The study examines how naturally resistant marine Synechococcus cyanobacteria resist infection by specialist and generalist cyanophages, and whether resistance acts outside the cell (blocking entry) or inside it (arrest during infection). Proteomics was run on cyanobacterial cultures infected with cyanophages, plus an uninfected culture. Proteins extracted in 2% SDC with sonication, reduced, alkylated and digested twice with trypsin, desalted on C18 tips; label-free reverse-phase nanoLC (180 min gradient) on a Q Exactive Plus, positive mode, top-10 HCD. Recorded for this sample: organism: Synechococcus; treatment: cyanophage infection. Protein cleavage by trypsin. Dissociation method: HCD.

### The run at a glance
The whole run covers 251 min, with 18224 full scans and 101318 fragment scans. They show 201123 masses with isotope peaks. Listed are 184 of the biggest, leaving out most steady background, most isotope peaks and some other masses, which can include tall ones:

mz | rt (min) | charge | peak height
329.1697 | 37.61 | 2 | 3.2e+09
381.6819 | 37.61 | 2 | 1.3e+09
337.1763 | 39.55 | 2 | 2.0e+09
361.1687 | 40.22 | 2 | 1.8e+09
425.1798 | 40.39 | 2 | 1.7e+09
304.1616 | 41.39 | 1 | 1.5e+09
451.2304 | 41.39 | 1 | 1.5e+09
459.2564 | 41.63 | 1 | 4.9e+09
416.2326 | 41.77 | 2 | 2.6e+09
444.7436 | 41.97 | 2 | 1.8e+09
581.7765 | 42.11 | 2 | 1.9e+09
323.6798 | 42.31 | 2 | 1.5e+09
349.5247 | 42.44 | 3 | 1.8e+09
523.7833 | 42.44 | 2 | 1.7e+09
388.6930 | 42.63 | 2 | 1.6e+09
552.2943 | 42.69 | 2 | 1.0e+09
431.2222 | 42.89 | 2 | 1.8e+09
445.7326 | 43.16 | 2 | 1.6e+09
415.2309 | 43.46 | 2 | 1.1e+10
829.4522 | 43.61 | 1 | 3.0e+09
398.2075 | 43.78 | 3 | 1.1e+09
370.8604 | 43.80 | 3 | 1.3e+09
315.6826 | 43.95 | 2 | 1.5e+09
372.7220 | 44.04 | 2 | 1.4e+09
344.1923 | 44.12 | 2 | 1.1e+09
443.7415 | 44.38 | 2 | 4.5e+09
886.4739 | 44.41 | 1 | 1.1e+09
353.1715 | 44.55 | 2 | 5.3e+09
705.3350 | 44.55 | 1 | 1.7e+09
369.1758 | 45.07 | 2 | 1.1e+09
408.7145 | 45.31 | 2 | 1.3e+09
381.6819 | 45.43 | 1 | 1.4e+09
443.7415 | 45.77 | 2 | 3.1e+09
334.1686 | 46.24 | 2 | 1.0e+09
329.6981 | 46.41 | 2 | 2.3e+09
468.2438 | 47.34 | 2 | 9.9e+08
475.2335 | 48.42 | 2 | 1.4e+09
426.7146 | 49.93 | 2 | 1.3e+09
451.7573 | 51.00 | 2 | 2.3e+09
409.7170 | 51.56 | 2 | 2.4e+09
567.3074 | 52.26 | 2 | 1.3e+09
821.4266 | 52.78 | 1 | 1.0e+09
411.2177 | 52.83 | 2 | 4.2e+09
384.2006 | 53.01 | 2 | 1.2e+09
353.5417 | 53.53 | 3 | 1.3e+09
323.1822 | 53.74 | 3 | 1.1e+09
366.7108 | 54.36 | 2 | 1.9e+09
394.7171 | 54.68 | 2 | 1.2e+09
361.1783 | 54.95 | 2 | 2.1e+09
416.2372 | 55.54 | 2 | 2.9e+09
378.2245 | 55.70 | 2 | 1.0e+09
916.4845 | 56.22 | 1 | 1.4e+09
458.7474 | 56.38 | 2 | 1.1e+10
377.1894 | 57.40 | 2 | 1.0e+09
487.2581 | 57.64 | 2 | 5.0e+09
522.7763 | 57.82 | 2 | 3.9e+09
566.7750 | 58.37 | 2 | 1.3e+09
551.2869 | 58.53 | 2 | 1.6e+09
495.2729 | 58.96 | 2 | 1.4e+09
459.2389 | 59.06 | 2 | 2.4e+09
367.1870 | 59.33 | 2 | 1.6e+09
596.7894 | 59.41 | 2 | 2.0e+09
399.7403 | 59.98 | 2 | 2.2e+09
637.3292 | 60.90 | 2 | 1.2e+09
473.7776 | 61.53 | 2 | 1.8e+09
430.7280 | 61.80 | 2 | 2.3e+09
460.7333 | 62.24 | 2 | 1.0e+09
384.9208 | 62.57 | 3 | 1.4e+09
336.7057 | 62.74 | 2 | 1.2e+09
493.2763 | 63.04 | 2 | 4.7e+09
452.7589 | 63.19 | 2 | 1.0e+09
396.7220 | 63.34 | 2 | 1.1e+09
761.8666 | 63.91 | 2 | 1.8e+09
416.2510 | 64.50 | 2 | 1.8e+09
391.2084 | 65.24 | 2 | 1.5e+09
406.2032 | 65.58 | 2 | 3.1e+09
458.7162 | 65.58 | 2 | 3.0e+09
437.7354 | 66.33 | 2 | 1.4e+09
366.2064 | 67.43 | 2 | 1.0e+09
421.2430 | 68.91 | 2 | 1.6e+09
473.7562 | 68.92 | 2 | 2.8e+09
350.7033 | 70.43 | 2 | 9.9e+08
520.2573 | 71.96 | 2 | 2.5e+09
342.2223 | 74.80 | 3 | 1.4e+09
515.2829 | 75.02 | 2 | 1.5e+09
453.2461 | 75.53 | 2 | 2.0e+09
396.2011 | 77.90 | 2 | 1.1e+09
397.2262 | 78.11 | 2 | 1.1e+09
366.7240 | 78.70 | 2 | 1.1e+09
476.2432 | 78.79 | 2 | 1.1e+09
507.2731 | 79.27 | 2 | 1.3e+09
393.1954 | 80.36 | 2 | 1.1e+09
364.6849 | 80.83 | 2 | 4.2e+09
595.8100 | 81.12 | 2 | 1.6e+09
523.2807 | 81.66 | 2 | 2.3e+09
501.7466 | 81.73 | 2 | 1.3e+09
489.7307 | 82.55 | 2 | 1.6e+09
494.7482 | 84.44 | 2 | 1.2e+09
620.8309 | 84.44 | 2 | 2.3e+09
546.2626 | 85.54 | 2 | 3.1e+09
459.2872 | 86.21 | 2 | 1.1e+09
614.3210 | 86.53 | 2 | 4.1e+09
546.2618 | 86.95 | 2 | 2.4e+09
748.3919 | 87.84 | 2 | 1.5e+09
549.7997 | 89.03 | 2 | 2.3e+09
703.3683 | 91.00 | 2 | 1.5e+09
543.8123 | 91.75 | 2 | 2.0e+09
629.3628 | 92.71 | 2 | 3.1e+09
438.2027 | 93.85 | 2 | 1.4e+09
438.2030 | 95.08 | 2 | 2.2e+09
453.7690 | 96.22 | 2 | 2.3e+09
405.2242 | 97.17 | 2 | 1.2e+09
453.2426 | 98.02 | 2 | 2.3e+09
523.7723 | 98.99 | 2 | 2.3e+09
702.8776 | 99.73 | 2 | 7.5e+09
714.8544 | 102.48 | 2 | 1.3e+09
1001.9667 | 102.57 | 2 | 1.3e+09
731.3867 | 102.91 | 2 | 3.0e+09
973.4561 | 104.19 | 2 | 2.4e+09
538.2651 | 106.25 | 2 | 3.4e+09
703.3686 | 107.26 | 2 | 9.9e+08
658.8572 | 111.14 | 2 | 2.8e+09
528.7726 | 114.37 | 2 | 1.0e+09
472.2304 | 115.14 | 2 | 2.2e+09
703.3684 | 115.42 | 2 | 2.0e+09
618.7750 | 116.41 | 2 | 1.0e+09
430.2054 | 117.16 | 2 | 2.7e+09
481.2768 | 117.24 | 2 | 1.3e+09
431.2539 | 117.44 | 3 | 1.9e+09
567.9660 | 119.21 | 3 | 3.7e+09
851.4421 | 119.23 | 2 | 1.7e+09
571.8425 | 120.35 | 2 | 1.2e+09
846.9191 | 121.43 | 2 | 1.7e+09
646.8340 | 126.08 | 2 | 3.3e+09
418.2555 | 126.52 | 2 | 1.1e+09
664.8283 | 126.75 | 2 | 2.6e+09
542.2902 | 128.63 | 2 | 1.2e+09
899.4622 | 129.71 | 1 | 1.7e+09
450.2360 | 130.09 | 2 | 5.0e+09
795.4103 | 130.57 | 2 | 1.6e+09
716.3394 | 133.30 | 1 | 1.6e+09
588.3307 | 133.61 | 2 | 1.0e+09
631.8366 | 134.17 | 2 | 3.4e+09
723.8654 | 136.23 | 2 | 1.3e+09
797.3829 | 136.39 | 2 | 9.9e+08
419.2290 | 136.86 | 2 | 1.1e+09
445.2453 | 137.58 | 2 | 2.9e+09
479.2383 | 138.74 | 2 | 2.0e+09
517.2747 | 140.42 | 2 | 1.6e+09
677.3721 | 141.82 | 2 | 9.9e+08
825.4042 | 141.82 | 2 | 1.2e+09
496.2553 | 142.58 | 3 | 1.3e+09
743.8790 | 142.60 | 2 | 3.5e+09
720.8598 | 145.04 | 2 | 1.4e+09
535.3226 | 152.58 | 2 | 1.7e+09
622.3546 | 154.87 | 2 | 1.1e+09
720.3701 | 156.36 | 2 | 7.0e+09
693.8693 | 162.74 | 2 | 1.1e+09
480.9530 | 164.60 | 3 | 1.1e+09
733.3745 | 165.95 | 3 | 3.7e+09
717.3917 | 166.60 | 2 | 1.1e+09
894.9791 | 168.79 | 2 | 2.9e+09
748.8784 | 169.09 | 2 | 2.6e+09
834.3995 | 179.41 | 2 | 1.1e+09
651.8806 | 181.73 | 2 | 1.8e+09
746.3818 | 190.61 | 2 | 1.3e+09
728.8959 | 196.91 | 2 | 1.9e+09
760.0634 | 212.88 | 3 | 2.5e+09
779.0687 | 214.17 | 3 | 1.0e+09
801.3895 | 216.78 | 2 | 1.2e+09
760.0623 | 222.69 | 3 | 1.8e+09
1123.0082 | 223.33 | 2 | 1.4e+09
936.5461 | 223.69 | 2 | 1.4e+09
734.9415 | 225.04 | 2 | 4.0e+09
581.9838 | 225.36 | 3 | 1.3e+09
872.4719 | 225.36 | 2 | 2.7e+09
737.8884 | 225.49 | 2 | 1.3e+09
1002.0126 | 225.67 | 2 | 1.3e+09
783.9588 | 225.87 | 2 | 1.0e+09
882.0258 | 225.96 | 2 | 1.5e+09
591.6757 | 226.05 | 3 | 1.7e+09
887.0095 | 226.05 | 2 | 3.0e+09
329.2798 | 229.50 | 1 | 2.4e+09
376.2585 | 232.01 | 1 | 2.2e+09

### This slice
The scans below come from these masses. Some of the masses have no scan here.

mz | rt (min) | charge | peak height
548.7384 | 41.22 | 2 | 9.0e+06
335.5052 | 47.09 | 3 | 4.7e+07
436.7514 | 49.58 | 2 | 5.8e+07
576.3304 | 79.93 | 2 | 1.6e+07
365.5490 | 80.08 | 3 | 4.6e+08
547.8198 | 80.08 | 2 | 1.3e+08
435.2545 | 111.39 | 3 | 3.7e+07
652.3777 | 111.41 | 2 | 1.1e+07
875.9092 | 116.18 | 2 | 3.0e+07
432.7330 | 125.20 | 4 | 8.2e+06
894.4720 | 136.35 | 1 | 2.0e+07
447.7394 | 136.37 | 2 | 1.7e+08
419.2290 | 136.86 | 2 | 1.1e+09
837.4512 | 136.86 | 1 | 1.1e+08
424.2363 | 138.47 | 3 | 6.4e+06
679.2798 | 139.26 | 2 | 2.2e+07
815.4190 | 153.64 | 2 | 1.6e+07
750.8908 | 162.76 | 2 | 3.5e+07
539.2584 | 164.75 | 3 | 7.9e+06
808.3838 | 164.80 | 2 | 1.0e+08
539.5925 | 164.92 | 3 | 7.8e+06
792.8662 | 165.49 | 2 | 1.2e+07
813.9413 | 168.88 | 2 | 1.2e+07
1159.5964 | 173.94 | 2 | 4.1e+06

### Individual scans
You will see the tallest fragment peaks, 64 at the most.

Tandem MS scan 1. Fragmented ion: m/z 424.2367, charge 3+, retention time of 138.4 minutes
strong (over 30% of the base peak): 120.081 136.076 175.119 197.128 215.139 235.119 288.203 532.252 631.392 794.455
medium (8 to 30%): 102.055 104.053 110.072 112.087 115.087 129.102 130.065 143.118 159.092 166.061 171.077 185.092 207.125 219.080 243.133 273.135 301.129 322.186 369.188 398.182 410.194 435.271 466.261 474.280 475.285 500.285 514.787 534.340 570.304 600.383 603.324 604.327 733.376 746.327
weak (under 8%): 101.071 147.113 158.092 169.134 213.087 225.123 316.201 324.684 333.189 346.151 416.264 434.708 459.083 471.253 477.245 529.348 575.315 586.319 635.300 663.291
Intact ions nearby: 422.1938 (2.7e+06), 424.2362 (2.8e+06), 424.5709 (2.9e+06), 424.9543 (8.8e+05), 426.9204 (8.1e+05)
Top hit: no confident match

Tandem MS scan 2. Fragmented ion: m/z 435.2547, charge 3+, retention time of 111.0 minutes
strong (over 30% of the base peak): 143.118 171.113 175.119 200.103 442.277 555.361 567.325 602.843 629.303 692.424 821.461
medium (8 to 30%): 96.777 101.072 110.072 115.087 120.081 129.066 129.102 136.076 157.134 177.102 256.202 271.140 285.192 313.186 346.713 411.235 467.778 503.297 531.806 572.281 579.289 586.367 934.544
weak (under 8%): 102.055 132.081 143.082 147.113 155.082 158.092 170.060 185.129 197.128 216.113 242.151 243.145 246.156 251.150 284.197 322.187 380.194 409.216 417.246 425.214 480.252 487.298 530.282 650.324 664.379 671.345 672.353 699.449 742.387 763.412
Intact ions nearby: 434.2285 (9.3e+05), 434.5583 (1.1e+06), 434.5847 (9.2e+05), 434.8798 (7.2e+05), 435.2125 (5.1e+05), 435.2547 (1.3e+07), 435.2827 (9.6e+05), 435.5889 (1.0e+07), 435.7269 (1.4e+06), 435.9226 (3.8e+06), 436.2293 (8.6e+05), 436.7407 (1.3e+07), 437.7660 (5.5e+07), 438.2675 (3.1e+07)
Top hit: VAAGALEHLPVAR
Estimated confidence: 99%
Peak annotations: 175.119 y(1) | 246.156 y(2) | 442.277 y(4) | 555.361 y(5) | 692.424 y(6) | 346.713 y(6)²⁺ | 821.461 y(7) | 411.235 y(7)²⁺ | 934.544 y(8) | 467.778 y(8)²⁺ | 503.297 y(9)²⁺ | 531.806 y(10)²⁺ | 567.325 y(11)²⁺ | 602.843 y(12)²⁺ | 171.113 b(2) | 242.151 b(3) | 158.092 y(1)-NH3 | 143.118 a(2) | 101.072 int. AG-CO | 115.087 int. AA-CO | 129.066 int. AG | 143.082 int. AA | 157.134 int. AL-CO | 185.129 int. AL | 197.128 int. PV | 200.103 int. AAG | 251.150 int. HL | 271.140 int. AAGA | 313.186 int. AGAL | 380.194 int. LEH | 102.055 immonium E | 110.072 immonium H

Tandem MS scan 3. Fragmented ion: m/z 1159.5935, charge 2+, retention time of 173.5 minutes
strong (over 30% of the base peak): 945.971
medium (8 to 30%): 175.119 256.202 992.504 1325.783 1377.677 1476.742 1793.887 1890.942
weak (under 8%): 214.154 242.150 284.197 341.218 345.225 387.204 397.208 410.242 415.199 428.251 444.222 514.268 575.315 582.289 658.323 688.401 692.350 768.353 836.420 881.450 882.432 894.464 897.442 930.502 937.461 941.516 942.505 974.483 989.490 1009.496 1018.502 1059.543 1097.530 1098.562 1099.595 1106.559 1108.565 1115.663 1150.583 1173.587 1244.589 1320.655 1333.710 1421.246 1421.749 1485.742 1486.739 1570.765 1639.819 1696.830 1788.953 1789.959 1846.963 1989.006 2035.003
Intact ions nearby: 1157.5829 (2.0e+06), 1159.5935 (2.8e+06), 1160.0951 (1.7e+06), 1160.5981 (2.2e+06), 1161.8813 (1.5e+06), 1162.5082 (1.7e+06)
Top hit: (+57.02)-LIGSPPGYVGFNEGGQLTEAVR
Estimated confidence: 65%
Peak annotations: 175.119 y(1) | 345.225 y(3) | 575.315 y(5) | 688.401 y(6) | 930.502 y(9) | 1059.543 y(10) | 1173.587 y(11) | 1320.655 y(12) | 1377.677 y(13) | 1476.742 y(14) | 1639.819 y(15) | 1696.830 y(16) | 1793.887 y(17) | 897.442 y(17)²⁺ | 1890.942 y(18) | 945.971 y(18)²⁺ | 989.490 y(19)²⁺ | 2035.003 y(20) | 284.197 b(2) | 341.218 b(3) | 428.251 b(4) | 941.516 b(9) | 937.461 y(18)-NH3²⁺ | 1009.496 y(20)-NH3²⁺ | 410.242 b(4)-H2O | 256.202 a(2) | 1150.583 precursor-H2O²⁺ | 214.154 int. QL-CO | 242.150 int. QL | 415.199 int. PPGY | 514.268 int. PPGYV

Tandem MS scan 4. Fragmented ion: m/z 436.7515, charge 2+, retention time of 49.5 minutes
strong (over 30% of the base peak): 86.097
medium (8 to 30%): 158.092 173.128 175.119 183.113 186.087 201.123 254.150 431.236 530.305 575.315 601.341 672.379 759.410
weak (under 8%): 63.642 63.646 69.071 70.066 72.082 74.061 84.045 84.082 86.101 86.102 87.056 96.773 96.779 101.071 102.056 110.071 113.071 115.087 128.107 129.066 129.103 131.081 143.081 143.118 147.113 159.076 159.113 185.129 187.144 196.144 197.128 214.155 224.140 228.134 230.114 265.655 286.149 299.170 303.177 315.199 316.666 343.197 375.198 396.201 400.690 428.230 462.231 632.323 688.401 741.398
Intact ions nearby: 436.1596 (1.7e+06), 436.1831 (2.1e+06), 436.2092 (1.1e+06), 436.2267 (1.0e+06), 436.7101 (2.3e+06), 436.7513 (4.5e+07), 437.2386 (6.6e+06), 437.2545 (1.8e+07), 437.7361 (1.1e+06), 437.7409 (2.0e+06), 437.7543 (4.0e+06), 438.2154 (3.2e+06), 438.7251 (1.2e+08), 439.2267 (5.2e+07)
Top hit: ISAAVQQR
Estimated confidence: 99%
Peak annotations: 175.119 y(1) | 303.177 y(2) | 431.236 y(3) | 530.305 y(4) | 265.655 y(4)²⁺ | 601.341 y(5) | 672.379 y(6) | 759.410 y(7) | 201.123 b(2) | 343.197 b(4) | 158.092 y(1)-NH3 | 286.149 y(2)-NH3 | 741.398 y(7)-H2O | 183.113 b(2)-H2O | 254.150 b(3)-H2O | 173.128 a(2) | 115.087 int. AA-CO | 131.081 int. SA-CO | 143.081 int. AA | 159.076 int. SA | 228.134 int. VQ | 230.114 int. SAA | 299.170 int. AVQ | 72.082 immonium V | 84.045 immonium Q-NH3 | 86.097 immonium L/I | 101.071 immonium Q

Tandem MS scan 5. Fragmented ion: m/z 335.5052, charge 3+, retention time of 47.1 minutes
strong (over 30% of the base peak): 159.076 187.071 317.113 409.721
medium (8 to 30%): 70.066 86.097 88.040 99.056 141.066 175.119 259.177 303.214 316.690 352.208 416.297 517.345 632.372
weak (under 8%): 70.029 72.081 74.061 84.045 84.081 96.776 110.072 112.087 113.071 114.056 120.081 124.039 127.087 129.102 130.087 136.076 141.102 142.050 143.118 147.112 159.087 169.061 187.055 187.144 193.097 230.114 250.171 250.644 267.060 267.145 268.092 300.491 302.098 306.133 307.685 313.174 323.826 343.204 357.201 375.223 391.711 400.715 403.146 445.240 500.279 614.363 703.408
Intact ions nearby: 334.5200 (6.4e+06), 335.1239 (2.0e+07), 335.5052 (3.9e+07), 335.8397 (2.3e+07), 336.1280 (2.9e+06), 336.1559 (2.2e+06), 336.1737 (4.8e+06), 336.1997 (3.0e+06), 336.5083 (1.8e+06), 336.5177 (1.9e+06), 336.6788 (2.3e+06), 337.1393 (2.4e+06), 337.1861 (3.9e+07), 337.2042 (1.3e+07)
Top hit: DADADTLKR
Estimated confidence: 99%
Peak annotations: 175.119 y(1) | 303.214 y(2) | 416.297 y(3) | 517.345 y(4) | 259.177 y(4)²⁺ | 632.372 y(5) | 316.690 y(5)²⁺ | 703.408 y(6) | 352.208 y(6)²⁺ | 409.721 y(7)²⁺ | 445.240 y(8)²⁺ | 187.071 b(2) | 302.098 b(3) | 250.171 y(4)-H2O²⁺ | 614.363 y(5)-H2O | 307.685 y(5)-H2O²⁺ | 343.204 y(6)-H2O²⁺ | 400.715 y(7)-H2O²⁺ | 169.061 b(2)-H2O | 88.040 a(1) | 159.076 a(2) | 403.146 int. DADT | 74.061 immonium T | 84.081 immonium K-NH3 | 86.097 immonium L/I | 112.087 immonium R-NH3

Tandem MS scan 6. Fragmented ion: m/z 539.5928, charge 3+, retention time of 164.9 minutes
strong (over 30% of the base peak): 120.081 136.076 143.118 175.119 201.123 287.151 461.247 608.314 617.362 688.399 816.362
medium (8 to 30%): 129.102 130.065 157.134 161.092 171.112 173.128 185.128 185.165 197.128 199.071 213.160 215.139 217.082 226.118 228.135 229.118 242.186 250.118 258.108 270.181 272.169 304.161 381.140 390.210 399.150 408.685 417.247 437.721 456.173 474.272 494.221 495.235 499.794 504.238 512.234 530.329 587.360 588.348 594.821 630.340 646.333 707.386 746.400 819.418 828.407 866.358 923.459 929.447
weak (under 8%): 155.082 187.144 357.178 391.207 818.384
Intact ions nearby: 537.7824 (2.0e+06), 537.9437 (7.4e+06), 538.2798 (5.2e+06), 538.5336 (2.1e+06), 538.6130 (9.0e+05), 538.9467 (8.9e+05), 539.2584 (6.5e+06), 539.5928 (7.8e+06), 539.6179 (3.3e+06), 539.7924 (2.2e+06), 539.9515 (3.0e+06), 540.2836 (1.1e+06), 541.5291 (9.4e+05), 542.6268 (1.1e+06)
Top hit: EDATIYSEVFATNR with an M+1 precursor
Estimated confidence: 90%
Peak annotations: 175.119 y(1) | 390.210 y(3) | 461.247 y(4) | 608.314 y(5) | 707.386 y(6) | 923.459 y(8) | 399.150 b(4)-H2O | 512.234 b(5)-H2O | 217.082 a(2) | 120.081 immonium F | 136.076 immonium Y

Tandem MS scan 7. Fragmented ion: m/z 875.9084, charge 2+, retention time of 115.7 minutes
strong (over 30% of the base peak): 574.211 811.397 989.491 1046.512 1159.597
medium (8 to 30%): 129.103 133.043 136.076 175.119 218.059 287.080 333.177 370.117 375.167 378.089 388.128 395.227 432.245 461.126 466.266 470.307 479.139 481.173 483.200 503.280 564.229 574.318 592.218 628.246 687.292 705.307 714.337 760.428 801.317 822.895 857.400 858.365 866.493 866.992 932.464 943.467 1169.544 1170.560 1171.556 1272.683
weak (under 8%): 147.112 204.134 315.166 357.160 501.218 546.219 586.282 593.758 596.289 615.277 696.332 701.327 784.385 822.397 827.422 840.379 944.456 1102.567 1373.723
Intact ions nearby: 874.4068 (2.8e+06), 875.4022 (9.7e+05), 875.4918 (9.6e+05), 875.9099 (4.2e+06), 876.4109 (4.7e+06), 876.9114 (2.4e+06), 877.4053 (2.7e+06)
Top hit: GC(+57.02)C(+57.02)TIIGGGDSVAAVE(+57.02)K
Estimated confidence: 75%
Peak annotations: 147.112 y(1) | 333.177 y(2) | 432.245 y(3) | 503.280 y(4) | 574.318 y(5) | 760.428 y(7) | 932.464 y(9) | 989.491 y(10) | 1046.512 y(11) | 1159.597 y(12) | 1272.683 y(13) | 1373.723 y(14) | 218.059 b(2) | 378.089 b(3) | 479.139 b(4) | 592.218 b(5) | 705.307 b(6) | 129.103 y(1)-H2O | 315.166 y(2)-H2O | 461.126 b(4)-H2O | 574.211 b(5)-H2O | 687.292 b(6)-H2O | 858.365 b(9)-H2O | 564.229 a(5) | 357.160 int. C(+57.02)TI-H2O | 375.167 int. C(+57.02)TI | 133.043 immonium C(cam)

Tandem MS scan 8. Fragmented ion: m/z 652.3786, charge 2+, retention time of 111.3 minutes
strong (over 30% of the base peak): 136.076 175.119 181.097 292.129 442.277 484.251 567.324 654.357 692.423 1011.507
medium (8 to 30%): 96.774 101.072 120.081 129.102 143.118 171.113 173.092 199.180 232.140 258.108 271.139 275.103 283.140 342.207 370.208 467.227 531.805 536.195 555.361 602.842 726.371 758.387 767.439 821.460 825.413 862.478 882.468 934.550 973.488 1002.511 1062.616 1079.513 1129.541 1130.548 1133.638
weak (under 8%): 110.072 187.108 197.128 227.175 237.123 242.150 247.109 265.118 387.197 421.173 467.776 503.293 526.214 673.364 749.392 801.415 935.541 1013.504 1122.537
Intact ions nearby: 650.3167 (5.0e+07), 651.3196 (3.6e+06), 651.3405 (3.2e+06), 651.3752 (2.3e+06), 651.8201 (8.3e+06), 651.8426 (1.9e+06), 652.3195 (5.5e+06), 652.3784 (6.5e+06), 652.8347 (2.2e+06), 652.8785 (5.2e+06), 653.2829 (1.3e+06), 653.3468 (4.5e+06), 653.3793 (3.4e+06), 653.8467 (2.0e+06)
The same neutral mass as scan 2, in a different charge state and at about the same time. Shared peaks include scan 2's y(6), y(7), y(8), y(8)²⁺, y(9)²⁺, y(10)²⁺, y(11)²⁺ and y(12)²⁺.
Top hit: VAAGALEHLPVAR
Estimated confidence: 99%
Peak annotations: 175.119 y(1) | 442.277 y(4) | 555.361 y(5) | 692.423 y(6) | 821.460 y(7) | 934.550 y(8) | 467.776 y(8)²⁺ | 503.293 y(9)²⁺ | 531.805 y(10)²⁺ | 1133.638 y(11) | 567.324 y(11)²⁺ | 602.842 y(12)²⁺ | 171.113 b(2) | 242.150 b(3) | 370.208 b(5) | 749.392 b(8) | 862.478 b(9) | 143.118 a(2) | 271.139 int. AAGA | 110.072 immonium H

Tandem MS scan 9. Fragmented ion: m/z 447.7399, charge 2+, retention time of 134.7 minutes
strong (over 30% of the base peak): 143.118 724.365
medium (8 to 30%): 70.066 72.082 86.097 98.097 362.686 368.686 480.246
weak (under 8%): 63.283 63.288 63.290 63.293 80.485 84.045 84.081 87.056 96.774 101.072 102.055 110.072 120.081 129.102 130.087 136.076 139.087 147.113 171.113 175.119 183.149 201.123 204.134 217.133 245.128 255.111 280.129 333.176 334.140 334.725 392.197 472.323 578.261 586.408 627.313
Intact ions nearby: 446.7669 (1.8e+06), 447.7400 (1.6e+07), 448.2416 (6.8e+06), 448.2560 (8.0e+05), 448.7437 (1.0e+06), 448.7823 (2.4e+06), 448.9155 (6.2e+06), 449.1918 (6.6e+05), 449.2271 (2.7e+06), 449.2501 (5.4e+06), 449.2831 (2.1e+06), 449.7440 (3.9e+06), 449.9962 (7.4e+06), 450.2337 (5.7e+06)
Top hit: (+57.02)-LPFFGEK
Estimated confidence: 90%
Peak annotations: 147.113 y(1) | 333.176 y(3) | 480.246 y(4) | 627.313 y(5) | 724.365 y(6) | 362.686 y(6)²⁺ | 171.113 b(1) | 129.102 y(1)-H2O | 130.087 y(1)-NH3 | 143.118 a(1) | 217.133 int. PF-CO | 245.128 int. PF | 334.140 int. FGE | 392.197 int. PFF | 578.261 int. PFFGE | 70.066 immonium P | 84.045 immonium E-H2O | 84.081 immonium K-NH3 | 86.097 immonium L/I | 102.055 immonium E | 120.081 immonium F

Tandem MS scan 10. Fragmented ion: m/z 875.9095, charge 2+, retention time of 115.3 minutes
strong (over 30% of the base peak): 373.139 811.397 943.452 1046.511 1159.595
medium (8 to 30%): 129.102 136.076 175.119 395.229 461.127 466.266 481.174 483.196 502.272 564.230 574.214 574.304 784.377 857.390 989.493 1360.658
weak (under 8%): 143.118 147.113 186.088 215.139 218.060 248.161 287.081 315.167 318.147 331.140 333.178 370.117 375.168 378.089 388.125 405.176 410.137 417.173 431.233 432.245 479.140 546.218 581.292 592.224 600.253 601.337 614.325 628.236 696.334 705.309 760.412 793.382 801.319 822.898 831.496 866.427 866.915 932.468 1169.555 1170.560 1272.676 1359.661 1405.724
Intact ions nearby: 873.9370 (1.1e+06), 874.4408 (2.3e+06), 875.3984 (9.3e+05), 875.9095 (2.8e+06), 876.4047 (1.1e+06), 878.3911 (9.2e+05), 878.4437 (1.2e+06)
Top hit: GC(+57.02)C(+57.02)TIIGGGDSVAAVE(+57.02)K
Estimated confidence: 90%
Peak annotations: 147.113 y(1) | 333.178 y(2) | 432.245 y(3) | 760.412 y(7) | 932.468 y(9) | 989.493 y(10) | 1046.511 y(11) | 1159.595 y(12) | 1272.676 y(13) | 218.060 b(2) | 378.089 b(3) | 479.140 b(4) | 592.224 b(5) | 705.309 b(6) | 129.102 y(1)-H2O | 315.167 y(2)-H2O | 461.127 b(4)-H2O | 574.214 b(5)-H2O | 564.230 a(5) | 866.915 precursor-H2O²⁺ | 375.168 int. C(+57.02)TI

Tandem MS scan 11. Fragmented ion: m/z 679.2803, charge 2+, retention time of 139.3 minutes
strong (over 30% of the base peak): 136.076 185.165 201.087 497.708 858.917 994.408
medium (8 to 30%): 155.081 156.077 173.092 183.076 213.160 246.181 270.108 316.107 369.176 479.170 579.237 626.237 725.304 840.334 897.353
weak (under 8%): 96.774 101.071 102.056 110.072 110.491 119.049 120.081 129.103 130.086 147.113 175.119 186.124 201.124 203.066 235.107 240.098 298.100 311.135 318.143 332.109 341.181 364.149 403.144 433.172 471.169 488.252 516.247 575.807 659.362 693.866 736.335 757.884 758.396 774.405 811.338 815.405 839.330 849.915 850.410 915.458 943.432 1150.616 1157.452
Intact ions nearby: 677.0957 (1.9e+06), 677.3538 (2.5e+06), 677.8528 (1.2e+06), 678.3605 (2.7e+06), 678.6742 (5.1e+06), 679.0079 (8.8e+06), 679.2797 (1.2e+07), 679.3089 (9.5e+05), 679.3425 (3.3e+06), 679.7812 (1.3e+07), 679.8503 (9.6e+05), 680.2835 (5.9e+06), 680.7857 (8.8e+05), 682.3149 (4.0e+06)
Top hit: EAYPGDVFYC(+57.02)H
Estimated confidence: 99%
Peak annotations: 156.077 y(1) | 316.107 y(2) | 479.170 y(3) | 626.237 y(4) | 725.304 y(5) | 840.334 y(6) | 897.353 y(7) | 994.408 y(8) | 497.708 y(8)²⁺ | 579.237 y(9)²⁺ | 201.087 b(2) | 364.149 b(3) | 183.076 b(2)-H2O | 102.056 a(1) | 173.092 a(2) | 155.081 int. PG | 235.107 int. AY | 270.108 int. PGD | 318.143 int. YPG | 369.176 int. PGDV | 433.172 int. YPGD | 471.169 int. FYC(+57.02) | 516.247 int. PGDVF | 110.072 immonium H | 120.081 immonium F | 136.076 immonium Y

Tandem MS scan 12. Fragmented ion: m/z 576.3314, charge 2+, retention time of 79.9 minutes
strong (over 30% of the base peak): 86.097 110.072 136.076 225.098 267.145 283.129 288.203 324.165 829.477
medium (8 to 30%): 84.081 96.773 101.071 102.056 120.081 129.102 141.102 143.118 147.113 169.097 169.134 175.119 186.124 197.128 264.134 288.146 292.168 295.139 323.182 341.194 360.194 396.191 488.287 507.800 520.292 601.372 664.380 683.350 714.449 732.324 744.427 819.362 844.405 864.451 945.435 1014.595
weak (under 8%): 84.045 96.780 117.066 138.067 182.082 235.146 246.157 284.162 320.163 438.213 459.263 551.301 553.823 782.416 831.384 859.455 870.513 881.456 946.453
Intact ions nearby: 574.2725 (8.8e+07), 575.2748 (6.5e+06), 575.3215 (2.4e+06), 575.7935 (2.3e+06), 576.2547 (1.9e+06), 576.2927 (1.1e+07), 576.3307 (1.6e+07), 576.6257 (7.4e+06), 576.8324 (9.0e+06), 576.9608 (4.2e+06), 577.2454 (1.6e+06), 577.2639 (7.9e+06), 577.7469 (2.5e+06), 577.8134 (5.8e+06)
Top hit: HK(+57.02)DLIAEIR
Estimated confidence: 75%
Peak annotations: 175.119 y(1) | 288.203 y(2) | 488.287 y(4) | 601.372 y(5) | 714.449 y(6) | 829.477 y(7) | 1014.595 y(8) | 507.800 y(8)²⁺ | 323.182 b(2) | 438.213 b(3) | 551.301 b(4) | 664.380 b(5) | 864.451 b(7) | 267.145 b(4)-H2O²⁺ | 84.045 immonium E-H2O | 86.097 immonium L/I | 102.056 immonium E | 110.072 immonium H

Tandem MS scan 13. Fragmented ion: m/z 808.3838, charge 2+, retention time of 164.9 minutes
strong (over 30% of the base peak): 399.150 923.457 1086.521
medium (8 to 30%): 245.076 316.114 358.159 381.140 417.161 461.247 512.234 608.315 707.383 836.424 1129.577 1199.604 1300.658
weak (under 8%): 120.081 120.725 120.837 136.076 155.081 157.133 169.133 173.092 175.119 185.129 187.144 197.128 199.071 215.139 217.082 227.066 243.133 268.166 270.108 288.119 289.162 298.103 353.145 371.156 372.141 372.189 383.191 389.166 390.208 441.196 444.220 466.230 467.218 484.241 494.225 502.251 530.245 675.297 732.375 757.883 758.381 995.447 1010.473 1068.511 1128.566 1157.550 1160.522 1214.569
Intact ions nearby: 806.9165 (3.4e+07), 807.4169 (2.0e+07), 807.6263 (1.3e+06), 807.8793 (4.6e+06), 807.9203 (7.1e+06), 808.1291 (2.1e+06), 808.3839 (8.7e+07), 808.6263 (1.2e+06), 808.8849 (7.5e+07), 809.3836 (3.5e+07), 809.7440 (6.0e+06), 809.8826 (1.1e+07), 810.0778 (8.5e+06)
Top hit: EDATIYSEVFATNR
Estimated confidence: 99%
Peak annotations: 175.119 y(1) | 289.162 y(2) | 390.208 y(3) | 461.247 y(4) | 608.315 y(5) | 707.383 y(6) | 836.424 y(7) | 923.457 y(8) | 1086.521 y(9) | 1199.604 y(10) | 1300.658 y(11) | 245.076 b(2) | 316.114 b(3) | 417.161 b(4) | 530.245 b(5) | 444.220 y(4)-NH3 | 1068.511 y(9)-H2O | 227.066 b(2)-H2O | 298.103 b(3)-H2O | 399.150 b(4)-H2O | 512.234 b(5)-H2O | 675.297 b(6)-H2O | 217.082 a(2) | 288.119 a(3) | 389.166 a(4) | 502.251 a(5) | 155.081 int. AT-H2O | 173.092 int. AT | 187.144 int. TI-CO | 197.128 int. TI-H2O | 215.139 int. TI | 120.081 immonium F | 136.076 immonium Y

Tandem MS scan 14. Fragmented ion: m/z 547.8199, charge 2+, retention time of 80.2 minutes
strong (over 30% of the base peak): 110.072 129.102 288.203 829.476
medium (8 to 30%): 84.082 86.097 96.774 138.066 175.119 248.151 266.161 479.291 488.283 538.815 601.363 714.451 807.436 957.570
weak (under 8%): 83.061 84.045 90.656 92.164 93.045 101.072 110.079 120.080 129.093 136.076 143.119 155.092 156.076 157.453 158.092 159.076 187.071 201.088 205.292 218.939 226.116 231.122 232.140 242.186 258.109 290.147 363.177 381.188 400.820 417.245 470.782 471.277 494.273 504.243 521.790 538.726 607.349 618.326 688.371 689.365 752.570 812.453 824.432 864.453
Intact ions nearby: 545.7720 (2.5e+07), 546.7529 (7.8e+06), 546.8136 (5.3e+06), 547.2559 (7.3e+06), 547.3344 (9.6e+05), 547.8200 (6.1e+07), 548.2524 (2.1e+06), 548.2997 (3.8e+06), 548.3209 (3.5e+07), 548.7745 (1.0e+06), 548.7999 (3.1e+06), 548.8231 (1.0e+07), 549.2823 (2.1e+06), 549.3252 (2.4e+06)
Top hit: HKDLIAEIR
Estimated confidence: 99%
Peak annotations: 175.119 y(1) | 288.203 y(2) | 417.245 y(3) | 488.283 y(4) | 601.363 y(5) | 714.451 y(6) | 829.476 y(7) | 957.570 y(8) | 479.291 y(8)²⁺ | 266.161 b(2) | 381.188 b(3) | 494.273 b(4) | 807.436 b(7) | 158.092 y(1)-NH3 | 812.453 y(7)-NH3 | 248.151 b(2)-H2O | 363.177 b(3)-H2O | 538.815 precursor-H2O²⁺ | 201.088 int. AE | 84.045 immonium E-H2O | 84.082 immonium K-NH3 | 86.097 immonium L/I | 110.072 immonium H

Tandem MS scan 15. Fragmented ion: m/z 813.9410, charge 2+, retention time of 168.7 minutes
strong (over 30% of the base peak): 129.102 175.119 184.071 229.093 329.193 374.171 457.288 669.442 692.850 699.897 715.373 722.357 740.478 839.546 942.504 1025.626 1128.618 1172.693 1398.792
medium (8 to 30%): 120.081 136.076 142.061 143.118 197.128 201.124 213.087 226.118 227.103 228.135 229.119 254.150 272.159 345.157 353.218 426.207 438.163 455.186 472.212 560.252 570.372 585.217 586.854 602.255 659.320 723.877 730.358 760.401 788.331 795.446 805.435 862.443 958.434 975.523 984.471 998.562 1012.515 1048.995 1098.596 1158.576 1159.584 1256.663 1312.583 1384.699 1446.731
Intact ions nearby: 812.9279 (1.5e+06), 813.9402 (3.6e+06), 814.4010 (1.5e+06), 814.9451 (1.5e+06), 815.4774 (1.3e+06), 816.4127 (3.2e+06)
Top hit: (+57.02)-GNPEFWVAVIKPGR
Estimated confidence: 70%
Peak annotations: 175.119 y(1) | 329.193 y(3) | 457.288 y(4) | 570.372 y(5) | 669.442 y(6) | 740.478 y(7) | 839.546 y(8) | 1025.626 y(9) | 1172.693 y(10) | 586.854 y(10)²⁺ | 1398.792 y(12) | 699.897 y(12)²⁺ | 229.093 b(2) | 455.186 b(4) | 602.255 b(5) | 788.331 b(6) | 958.434 b(8) | 438.163 b(4)-NH3 | 805.435 precursor-NH3²⁺ | 227.103 int. PE | 374.171 int. PEF | 560.252 int. PEFW | 659.320 int. PEFWV | 730.358 int. PEFWVA | 120.081 immonium F

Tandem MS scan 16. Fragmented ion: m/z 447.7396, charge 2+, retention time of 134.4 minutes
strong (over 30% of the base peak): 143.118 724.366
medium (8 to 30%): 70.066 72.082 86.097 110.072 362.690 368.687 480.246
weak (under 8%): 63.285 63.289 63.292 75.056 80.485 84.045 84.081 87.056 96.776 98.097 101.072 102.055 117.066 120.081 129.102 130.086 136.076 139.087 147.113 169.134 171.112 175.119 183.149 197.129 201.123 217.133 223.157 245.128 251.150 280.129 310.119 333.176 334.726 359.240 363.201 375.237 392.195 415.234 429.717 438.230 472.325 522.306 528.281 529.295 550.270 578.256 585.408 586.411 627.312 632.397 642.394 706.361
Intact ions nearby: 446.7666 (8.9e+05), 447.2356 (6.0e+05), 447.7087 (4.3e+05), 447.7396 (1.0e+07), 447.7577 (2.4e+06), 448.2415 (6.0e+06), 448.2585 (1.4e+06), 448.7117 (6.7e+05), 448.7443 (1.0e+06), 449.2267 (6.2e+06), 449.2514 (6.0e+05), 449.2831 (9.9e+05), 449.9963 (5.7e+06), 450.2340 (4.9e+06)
The same precursor as scan 9 and at about the same time. Recurring here: that scan's b(1), y(1), y(3), y(4), y(5), y(6) and y(6)²⁺.
Top hit: (+57.02)-LPFFGEK
Estimated confidence: 90%
Peak annotations: 147.113 y(1) | 333.176 y(3) | 480.246 y(4) | 627.312 y(5) | 724.366 y(6) | 362.690 y(6)²⁺ | 171.112 b(1) | 415.234 b(3) | 129.102 y(1)-H2O | 130.086 y(1)-NH3 | 706.361 y(6)-H2O | 143.118 a(1) | 217.133 int. PF-CO | 245.128 int. PF | 392.195 int. PFF | 578.256 int. PFFGE | 70.066 immonium P | 84.045 immonium E-H2O | 84.081 immonium K-NH3 | 86.097 immonium L/I | 102.055 immonium E | 120.081 immonium F

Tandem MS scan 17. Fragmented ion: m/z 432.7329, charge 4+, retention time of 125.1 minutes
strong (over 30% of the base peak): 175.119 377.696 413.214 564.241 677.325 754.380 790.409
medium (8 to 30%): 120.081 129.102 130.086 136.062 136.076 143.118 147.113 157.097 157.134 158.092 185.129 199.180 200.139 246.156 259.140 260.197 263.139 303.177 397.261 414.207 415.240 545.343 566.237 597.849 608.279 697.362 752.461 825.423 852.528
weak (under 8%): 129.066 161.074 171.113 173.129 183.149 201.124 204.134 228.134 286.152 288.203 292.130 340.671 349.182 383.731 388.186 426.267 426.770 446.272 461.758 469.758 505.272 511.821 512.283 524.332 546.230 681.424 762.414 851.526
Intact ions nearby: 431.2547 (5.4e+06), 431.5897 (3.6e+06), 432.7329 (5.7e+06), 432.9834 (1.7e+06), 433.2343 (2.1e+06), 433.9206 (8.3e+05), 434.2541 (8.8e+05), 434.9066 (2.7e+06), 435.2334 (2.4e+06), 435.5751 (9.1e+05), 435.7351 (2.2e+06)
Top hit: ERYDILLAGGQDHLK
Estimated confidence: 99%
Peak annotations: 147.113 y(1) | 260.197 y(2) | 512.283 y(4) | 697.362 y(6) | 349.182 y(6)²⁺ | 754.380 y(7) | 377.696 y(7)²⁺ | 825.423 y(8) | 413.214 y(8)²⁺ | 469.758 y(9)²⁺ | 286.152 b(2) | 564.241 b(4) | 677.325 b(5) | 790.409 b(6) | 129.102 y(1)-H2O | 130.086 y(1)-NH3 | 340.671 y(6)-NH3²⁺ | 546.230 b(4)-H2O | 762.414 a(6) | 129.066 int. AG | 157.134 int. LA-CO | 185.129 int. LA | 136.076 immonium Y

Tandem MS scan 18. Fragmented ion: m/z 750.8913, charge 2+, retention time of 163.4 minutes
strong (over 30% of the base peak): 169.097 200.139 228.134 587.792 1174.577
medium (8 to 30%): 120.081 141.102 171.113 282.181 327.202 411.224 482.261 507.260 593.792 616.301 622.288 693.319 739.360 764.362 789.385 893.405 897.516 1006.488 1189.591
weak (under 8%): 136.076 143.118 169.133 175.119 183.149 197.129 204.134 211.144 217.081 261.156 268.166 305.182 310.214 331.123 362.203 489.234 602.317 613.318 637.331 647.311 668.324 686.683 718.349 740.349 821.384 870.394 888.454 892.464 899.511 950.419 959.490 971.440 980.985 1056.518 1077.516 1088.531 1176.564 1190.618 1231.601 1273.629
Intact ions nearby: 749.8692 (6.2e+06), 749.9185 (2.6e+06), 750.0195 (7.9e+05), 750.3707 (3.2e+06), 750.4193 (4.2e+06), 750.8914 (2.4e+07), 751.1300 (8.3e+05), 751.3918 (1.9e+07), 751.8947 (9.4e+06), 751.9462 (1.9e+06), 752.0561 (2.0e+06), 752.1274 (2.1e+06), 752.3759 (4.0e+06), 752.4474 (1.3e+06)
Top hit: no peptide assigned

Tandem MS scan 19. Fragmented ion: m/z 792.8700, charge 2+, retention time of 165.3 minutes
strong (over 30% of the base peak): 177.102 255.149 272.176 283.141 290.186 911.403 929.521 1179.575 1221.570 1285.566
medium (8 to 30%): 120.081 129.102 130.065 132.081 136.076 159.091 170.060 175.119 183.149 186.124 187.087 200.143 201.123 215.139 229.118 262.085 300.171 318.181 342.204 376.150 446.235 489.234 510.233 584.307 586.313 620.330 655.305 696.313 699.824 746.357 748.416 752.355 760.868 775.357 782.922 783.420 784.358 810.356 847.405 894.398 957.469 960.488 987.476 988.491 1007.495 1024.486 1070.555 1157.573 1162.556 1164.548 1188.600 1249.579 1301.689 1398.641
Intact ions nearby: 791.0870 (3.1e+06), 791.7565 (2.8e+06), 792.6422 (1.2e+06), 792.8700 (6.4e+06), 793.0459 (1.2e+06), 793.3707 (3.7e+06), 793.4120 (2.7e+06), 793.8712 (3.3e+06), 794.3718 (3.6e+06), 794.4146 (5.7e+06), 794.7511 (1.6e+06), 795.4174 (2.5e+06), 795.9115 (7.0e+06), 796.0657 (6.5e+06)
Top hit: WLGGM(+15.99)LTNWSTM(+15.99)R
Estimated confidence: 99%
Peak annotations: 175.119 y(1) | 510.233 y(4) | 696.313 y(5) | 810.356 y(6) | 911.403 y(7) | 1024.486 y(8) | 1285.566 y(11) | 1398.641 y(12) | 699.824 y(12)²⁺ | 300.171 b(2) | 446.235 y(4)-CH4SO | 746.357 y(6)-CH4SO | 847.405 y(7)-CH4SO | 960.488 y(8)-CH4SO | 1164.548 y(10)-CH4SO | 1221.570 y(11)-CH4SO | 272.176 a(2) | 760.868 precursor-CH4SO²⁺ | 784.358 precursor-NH3²⁺ | 262.085 int. GGM(+15.99) | 159.091 immonium W

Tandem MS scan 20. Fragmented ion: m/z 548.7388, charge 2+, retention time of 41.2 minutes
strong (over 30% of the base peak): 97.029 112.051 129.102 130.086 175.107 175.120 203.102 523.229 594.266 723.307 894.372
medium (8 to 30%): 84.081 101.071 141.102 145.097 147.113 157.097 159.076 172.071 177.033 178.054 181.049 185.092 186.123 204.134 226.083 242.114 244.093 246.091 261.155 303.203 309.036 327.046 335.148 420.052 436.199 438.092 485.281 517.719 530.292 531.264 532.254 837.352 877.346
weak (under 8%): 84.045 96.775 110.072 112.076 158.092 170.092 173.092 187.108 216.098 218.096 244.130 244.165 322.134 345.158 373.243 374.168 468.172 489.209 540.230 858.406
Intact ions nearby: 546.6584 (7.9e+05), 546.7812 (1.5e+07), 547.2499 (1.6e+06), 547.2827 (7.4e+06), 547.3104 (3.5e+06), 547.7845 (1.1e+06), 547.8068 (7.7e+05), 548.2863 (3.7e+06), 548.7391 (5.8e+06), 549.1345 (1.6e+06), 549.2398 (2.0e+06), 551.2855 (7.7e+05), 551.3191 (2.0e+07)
Top hit: TTGNEASTC(+57.02)R
Estimated confidence: 99%
Peak annotations: 175.120 y(1) | 335.148 y(2) | 436.199 y(3) | 523.229 y(4) | 594.266 y(5) | 723.307 y(6) | 837.352 y(7) | 894.372 y(8) | 203.102 b(2) | 374.168 b(4) | 158.092 y(1)-NH3 | 877.346 y(8)-NH3 | 489.209 y(9)-H2O²⁺ | 185.092 b(2)-H2O | 242.114 b(3)-H2O | 175.107 a(2) | 159.076 int. TG | 172.071 int. GN | 216.098 int. NE-CO | 226.083 int. NE-H2O | 244.093 int. NE | 84.045 immonium E-H2O

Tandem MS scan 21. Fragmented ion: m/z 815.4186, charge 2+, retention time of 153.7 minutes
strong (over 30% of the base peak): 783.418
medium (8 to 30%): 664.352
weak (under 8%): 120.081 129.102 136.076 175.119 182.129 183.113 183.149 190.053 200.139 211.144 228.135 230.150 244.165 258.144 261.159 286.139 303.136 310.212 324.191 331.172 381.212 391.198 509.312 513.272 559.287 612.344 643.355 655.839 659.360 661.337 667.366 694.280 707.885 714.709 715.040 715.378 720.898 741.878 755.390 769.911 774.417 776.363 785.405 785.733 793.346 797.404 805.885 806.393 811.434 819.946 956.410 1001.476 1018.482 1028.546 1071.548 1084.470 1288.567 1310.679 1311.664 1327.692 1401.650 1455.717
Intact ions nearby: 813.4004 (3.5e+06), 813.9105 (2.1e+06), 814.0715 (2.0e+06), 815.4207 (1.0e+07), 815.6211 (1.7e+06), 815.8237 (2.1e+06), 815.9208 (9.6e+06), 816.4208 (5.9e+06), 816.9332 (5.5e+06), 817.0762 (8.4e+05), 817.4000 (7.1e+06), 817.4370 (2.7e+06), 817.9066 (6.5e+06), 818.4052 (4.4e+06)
Top hit: (+42.01)-M(+15.99)IPIVVEESGRGER
Estimated confidence: 90%
Peak annotations: 175.119 y(1) | 661.337 y(6) | 1018.482 y(9) | 559.287 y(10)²⁺ | 1327.692 y(12) | 664.352 y(12)²⁺ | 720.898 y(13)²⁺ | 190.053 b(1) | 303.136 b(2) | 513.272 b(4) | 612.344 b(5) | 1455.717 b(13) | 1001.476 y(9)-NH3 | 1310.679 y(12)-NH3 | 655.839 y(12)-NH3²⁺ | 783.418 precursor-CH4SO²⁺

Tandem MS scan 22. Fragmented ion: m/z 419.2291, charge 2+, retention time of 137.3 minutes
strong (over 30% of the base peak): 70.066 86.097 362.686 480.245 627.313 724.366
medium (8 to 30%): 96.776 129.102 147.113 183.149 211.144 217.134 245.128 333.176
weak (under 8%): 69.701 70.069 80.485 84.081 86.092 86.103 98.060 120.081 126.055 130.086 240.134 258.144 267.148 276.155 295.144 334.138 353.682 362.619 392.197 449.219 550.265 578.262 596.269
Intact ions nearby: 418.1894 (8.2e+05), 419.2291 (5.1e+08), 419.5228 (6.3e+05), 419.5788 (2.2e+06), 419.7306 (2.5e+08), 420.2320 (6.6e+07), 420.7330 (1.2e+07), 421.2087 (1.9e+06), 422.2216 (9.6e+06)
Against scan 16, the neutral mass is about 57.02 Da lighter. The peaks in common include scan 16's y(1), y(3), y(4), y(5), y(6) and y(6)²⁺.
Top hit: LPFFGEK
Estimated confidence: 99%
Peak annotations: 147.113 y(1) | 276.155 y(2) | 333.176 y(3) | 480.245 y(4) | 627.313 y(5) | 724.366 y(6) | 362.686 y(6)²⁺ | 211.144 b(2) | 129.102 y(1)-H2O | 130.086 y(1)-NH3 | 258.144 y(2)-H2O | 353.682 y(6)-H2O²⁺ | 183.149 a(2) | 217.134 int. PF-CO | 245.128 int. PF | 267.148 int. FF-CO | 295.144 int. FF | 334.138 int. FGE | 392.197 int. PFF | 449.219 int. PFFG | 578.262 int. PFFGE | 70.066 immonium P | 84.081 immonium K-NH3 | 86.097 immonium L/I | 120.081 immonium F

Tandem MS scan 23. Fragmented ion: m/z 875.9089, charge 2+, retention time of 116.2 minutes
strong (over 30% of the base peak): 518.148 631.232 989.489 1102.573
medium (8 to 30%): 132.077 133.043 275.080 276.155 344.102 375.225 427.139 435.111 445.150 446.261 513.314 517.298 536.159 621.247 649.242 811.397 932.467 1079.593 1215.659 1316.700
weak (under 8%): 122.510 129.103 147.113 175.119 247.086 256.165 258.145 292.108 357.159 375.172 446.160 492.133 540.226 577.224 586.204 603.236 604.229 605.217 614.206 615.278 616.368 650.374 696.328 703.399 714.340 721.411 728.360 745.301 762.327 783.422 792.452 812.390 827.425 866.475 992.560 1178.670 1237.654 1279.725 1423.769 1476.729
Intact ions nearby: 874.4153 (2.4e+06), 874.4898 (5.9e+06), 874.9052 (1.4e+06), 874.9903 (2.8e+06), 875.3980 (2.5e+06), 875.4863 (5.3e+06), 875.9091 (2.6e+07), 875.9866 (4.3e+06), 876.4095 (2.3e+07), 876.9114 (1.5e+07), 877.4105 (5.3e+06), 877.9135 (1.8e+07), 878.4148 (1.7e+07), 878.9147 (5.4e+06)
Top hit: (+57.02)-GC(+57.02)C(+57.02)TIIGGGDSVAAVEK
Estimated confidence: 90%
Peak annotations: 147.113 y(1) | 276.155 y(2) | 375.225 y(3) | 446.261 y(4) | 517.298 y(5) | 616.368 y(6) | 703.399 y(7) | 932.467 y(10) | 989.489 y(11) | 1102.573 y(12) | 1215.659 y(13) | 1316.700 y(14) | 1476.729 y(15) | 275.080 b(2) | 435.111 b(3) | 536.159 b(4) | 649.242 b(5) | 762.327 b(6) | 129.103 y(1)-H2O | 258.145 y(2)-H2O | 518.148 b(4)-H2O | 631.232 b(5)-H2O | 247.086 a(2) | 621.247 a(5) | 357.159 int. C(+57.02)TI-H2O | 375.172 int. C(+57.02)TI | 133.043 immonium C(cam)

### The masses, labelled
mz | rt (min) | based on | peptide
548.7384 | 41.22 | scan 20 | TTGNEASTC(+57.02)R
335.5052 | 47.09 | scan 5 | DADADTLKR
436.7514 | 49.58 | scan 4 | ISAAVQQR
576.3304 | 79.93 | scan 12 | HK(+57.02)DLIAEIR (uncertain)
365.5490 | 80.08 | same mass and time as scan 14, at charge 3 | HKDLIAEIR
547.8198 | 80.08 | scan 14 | HKDLIAEIR
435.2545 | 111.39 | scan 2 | VAAGALEHLPVAR
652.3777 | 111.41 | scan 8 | VAAGALEHLPVAR
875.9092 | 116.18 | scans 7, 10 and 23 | GC(+57.02)C(+57.02)TIIGGGDSVAAVE(+57.02)K
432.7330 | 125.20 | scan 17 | ERYDILLAGGQDHLK
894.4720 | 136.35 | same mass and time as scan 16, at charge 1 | (+57.02)-LPFFGEK
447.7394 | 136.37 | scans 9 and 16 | (+57.02)-LPFFGEK
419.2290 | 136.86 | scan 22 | LPFFGEK
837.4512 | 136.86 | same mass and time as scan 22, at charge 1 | LPFFGEK
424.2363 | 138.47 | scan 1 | not assigned
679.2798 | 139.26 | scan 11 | EAYPGDVFYC(+57.02)H
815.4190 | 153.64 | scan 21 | (+42.01)-M(+15.99)IPIVVEESGRGER
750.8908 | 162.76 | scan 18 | not assigned
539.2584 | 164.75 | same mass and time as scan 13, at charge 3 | EDATIYSEVFATNR
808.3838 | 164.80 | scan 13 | EDATIYSEVFATNR
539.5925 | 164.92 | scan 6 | EDATIYSEVFATNR with an M+1 precursor
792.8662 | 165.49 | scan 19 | WLGGM(+15.99)LTNWSTM(+15.99)R
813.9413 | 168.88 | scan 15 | (+57.02)-GNPEFWVAVIKPGR (uncertain)
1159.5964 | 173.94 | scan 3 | (+57.02)-LIGSPPGYVGFNEGGQLTEAVR (uncertain)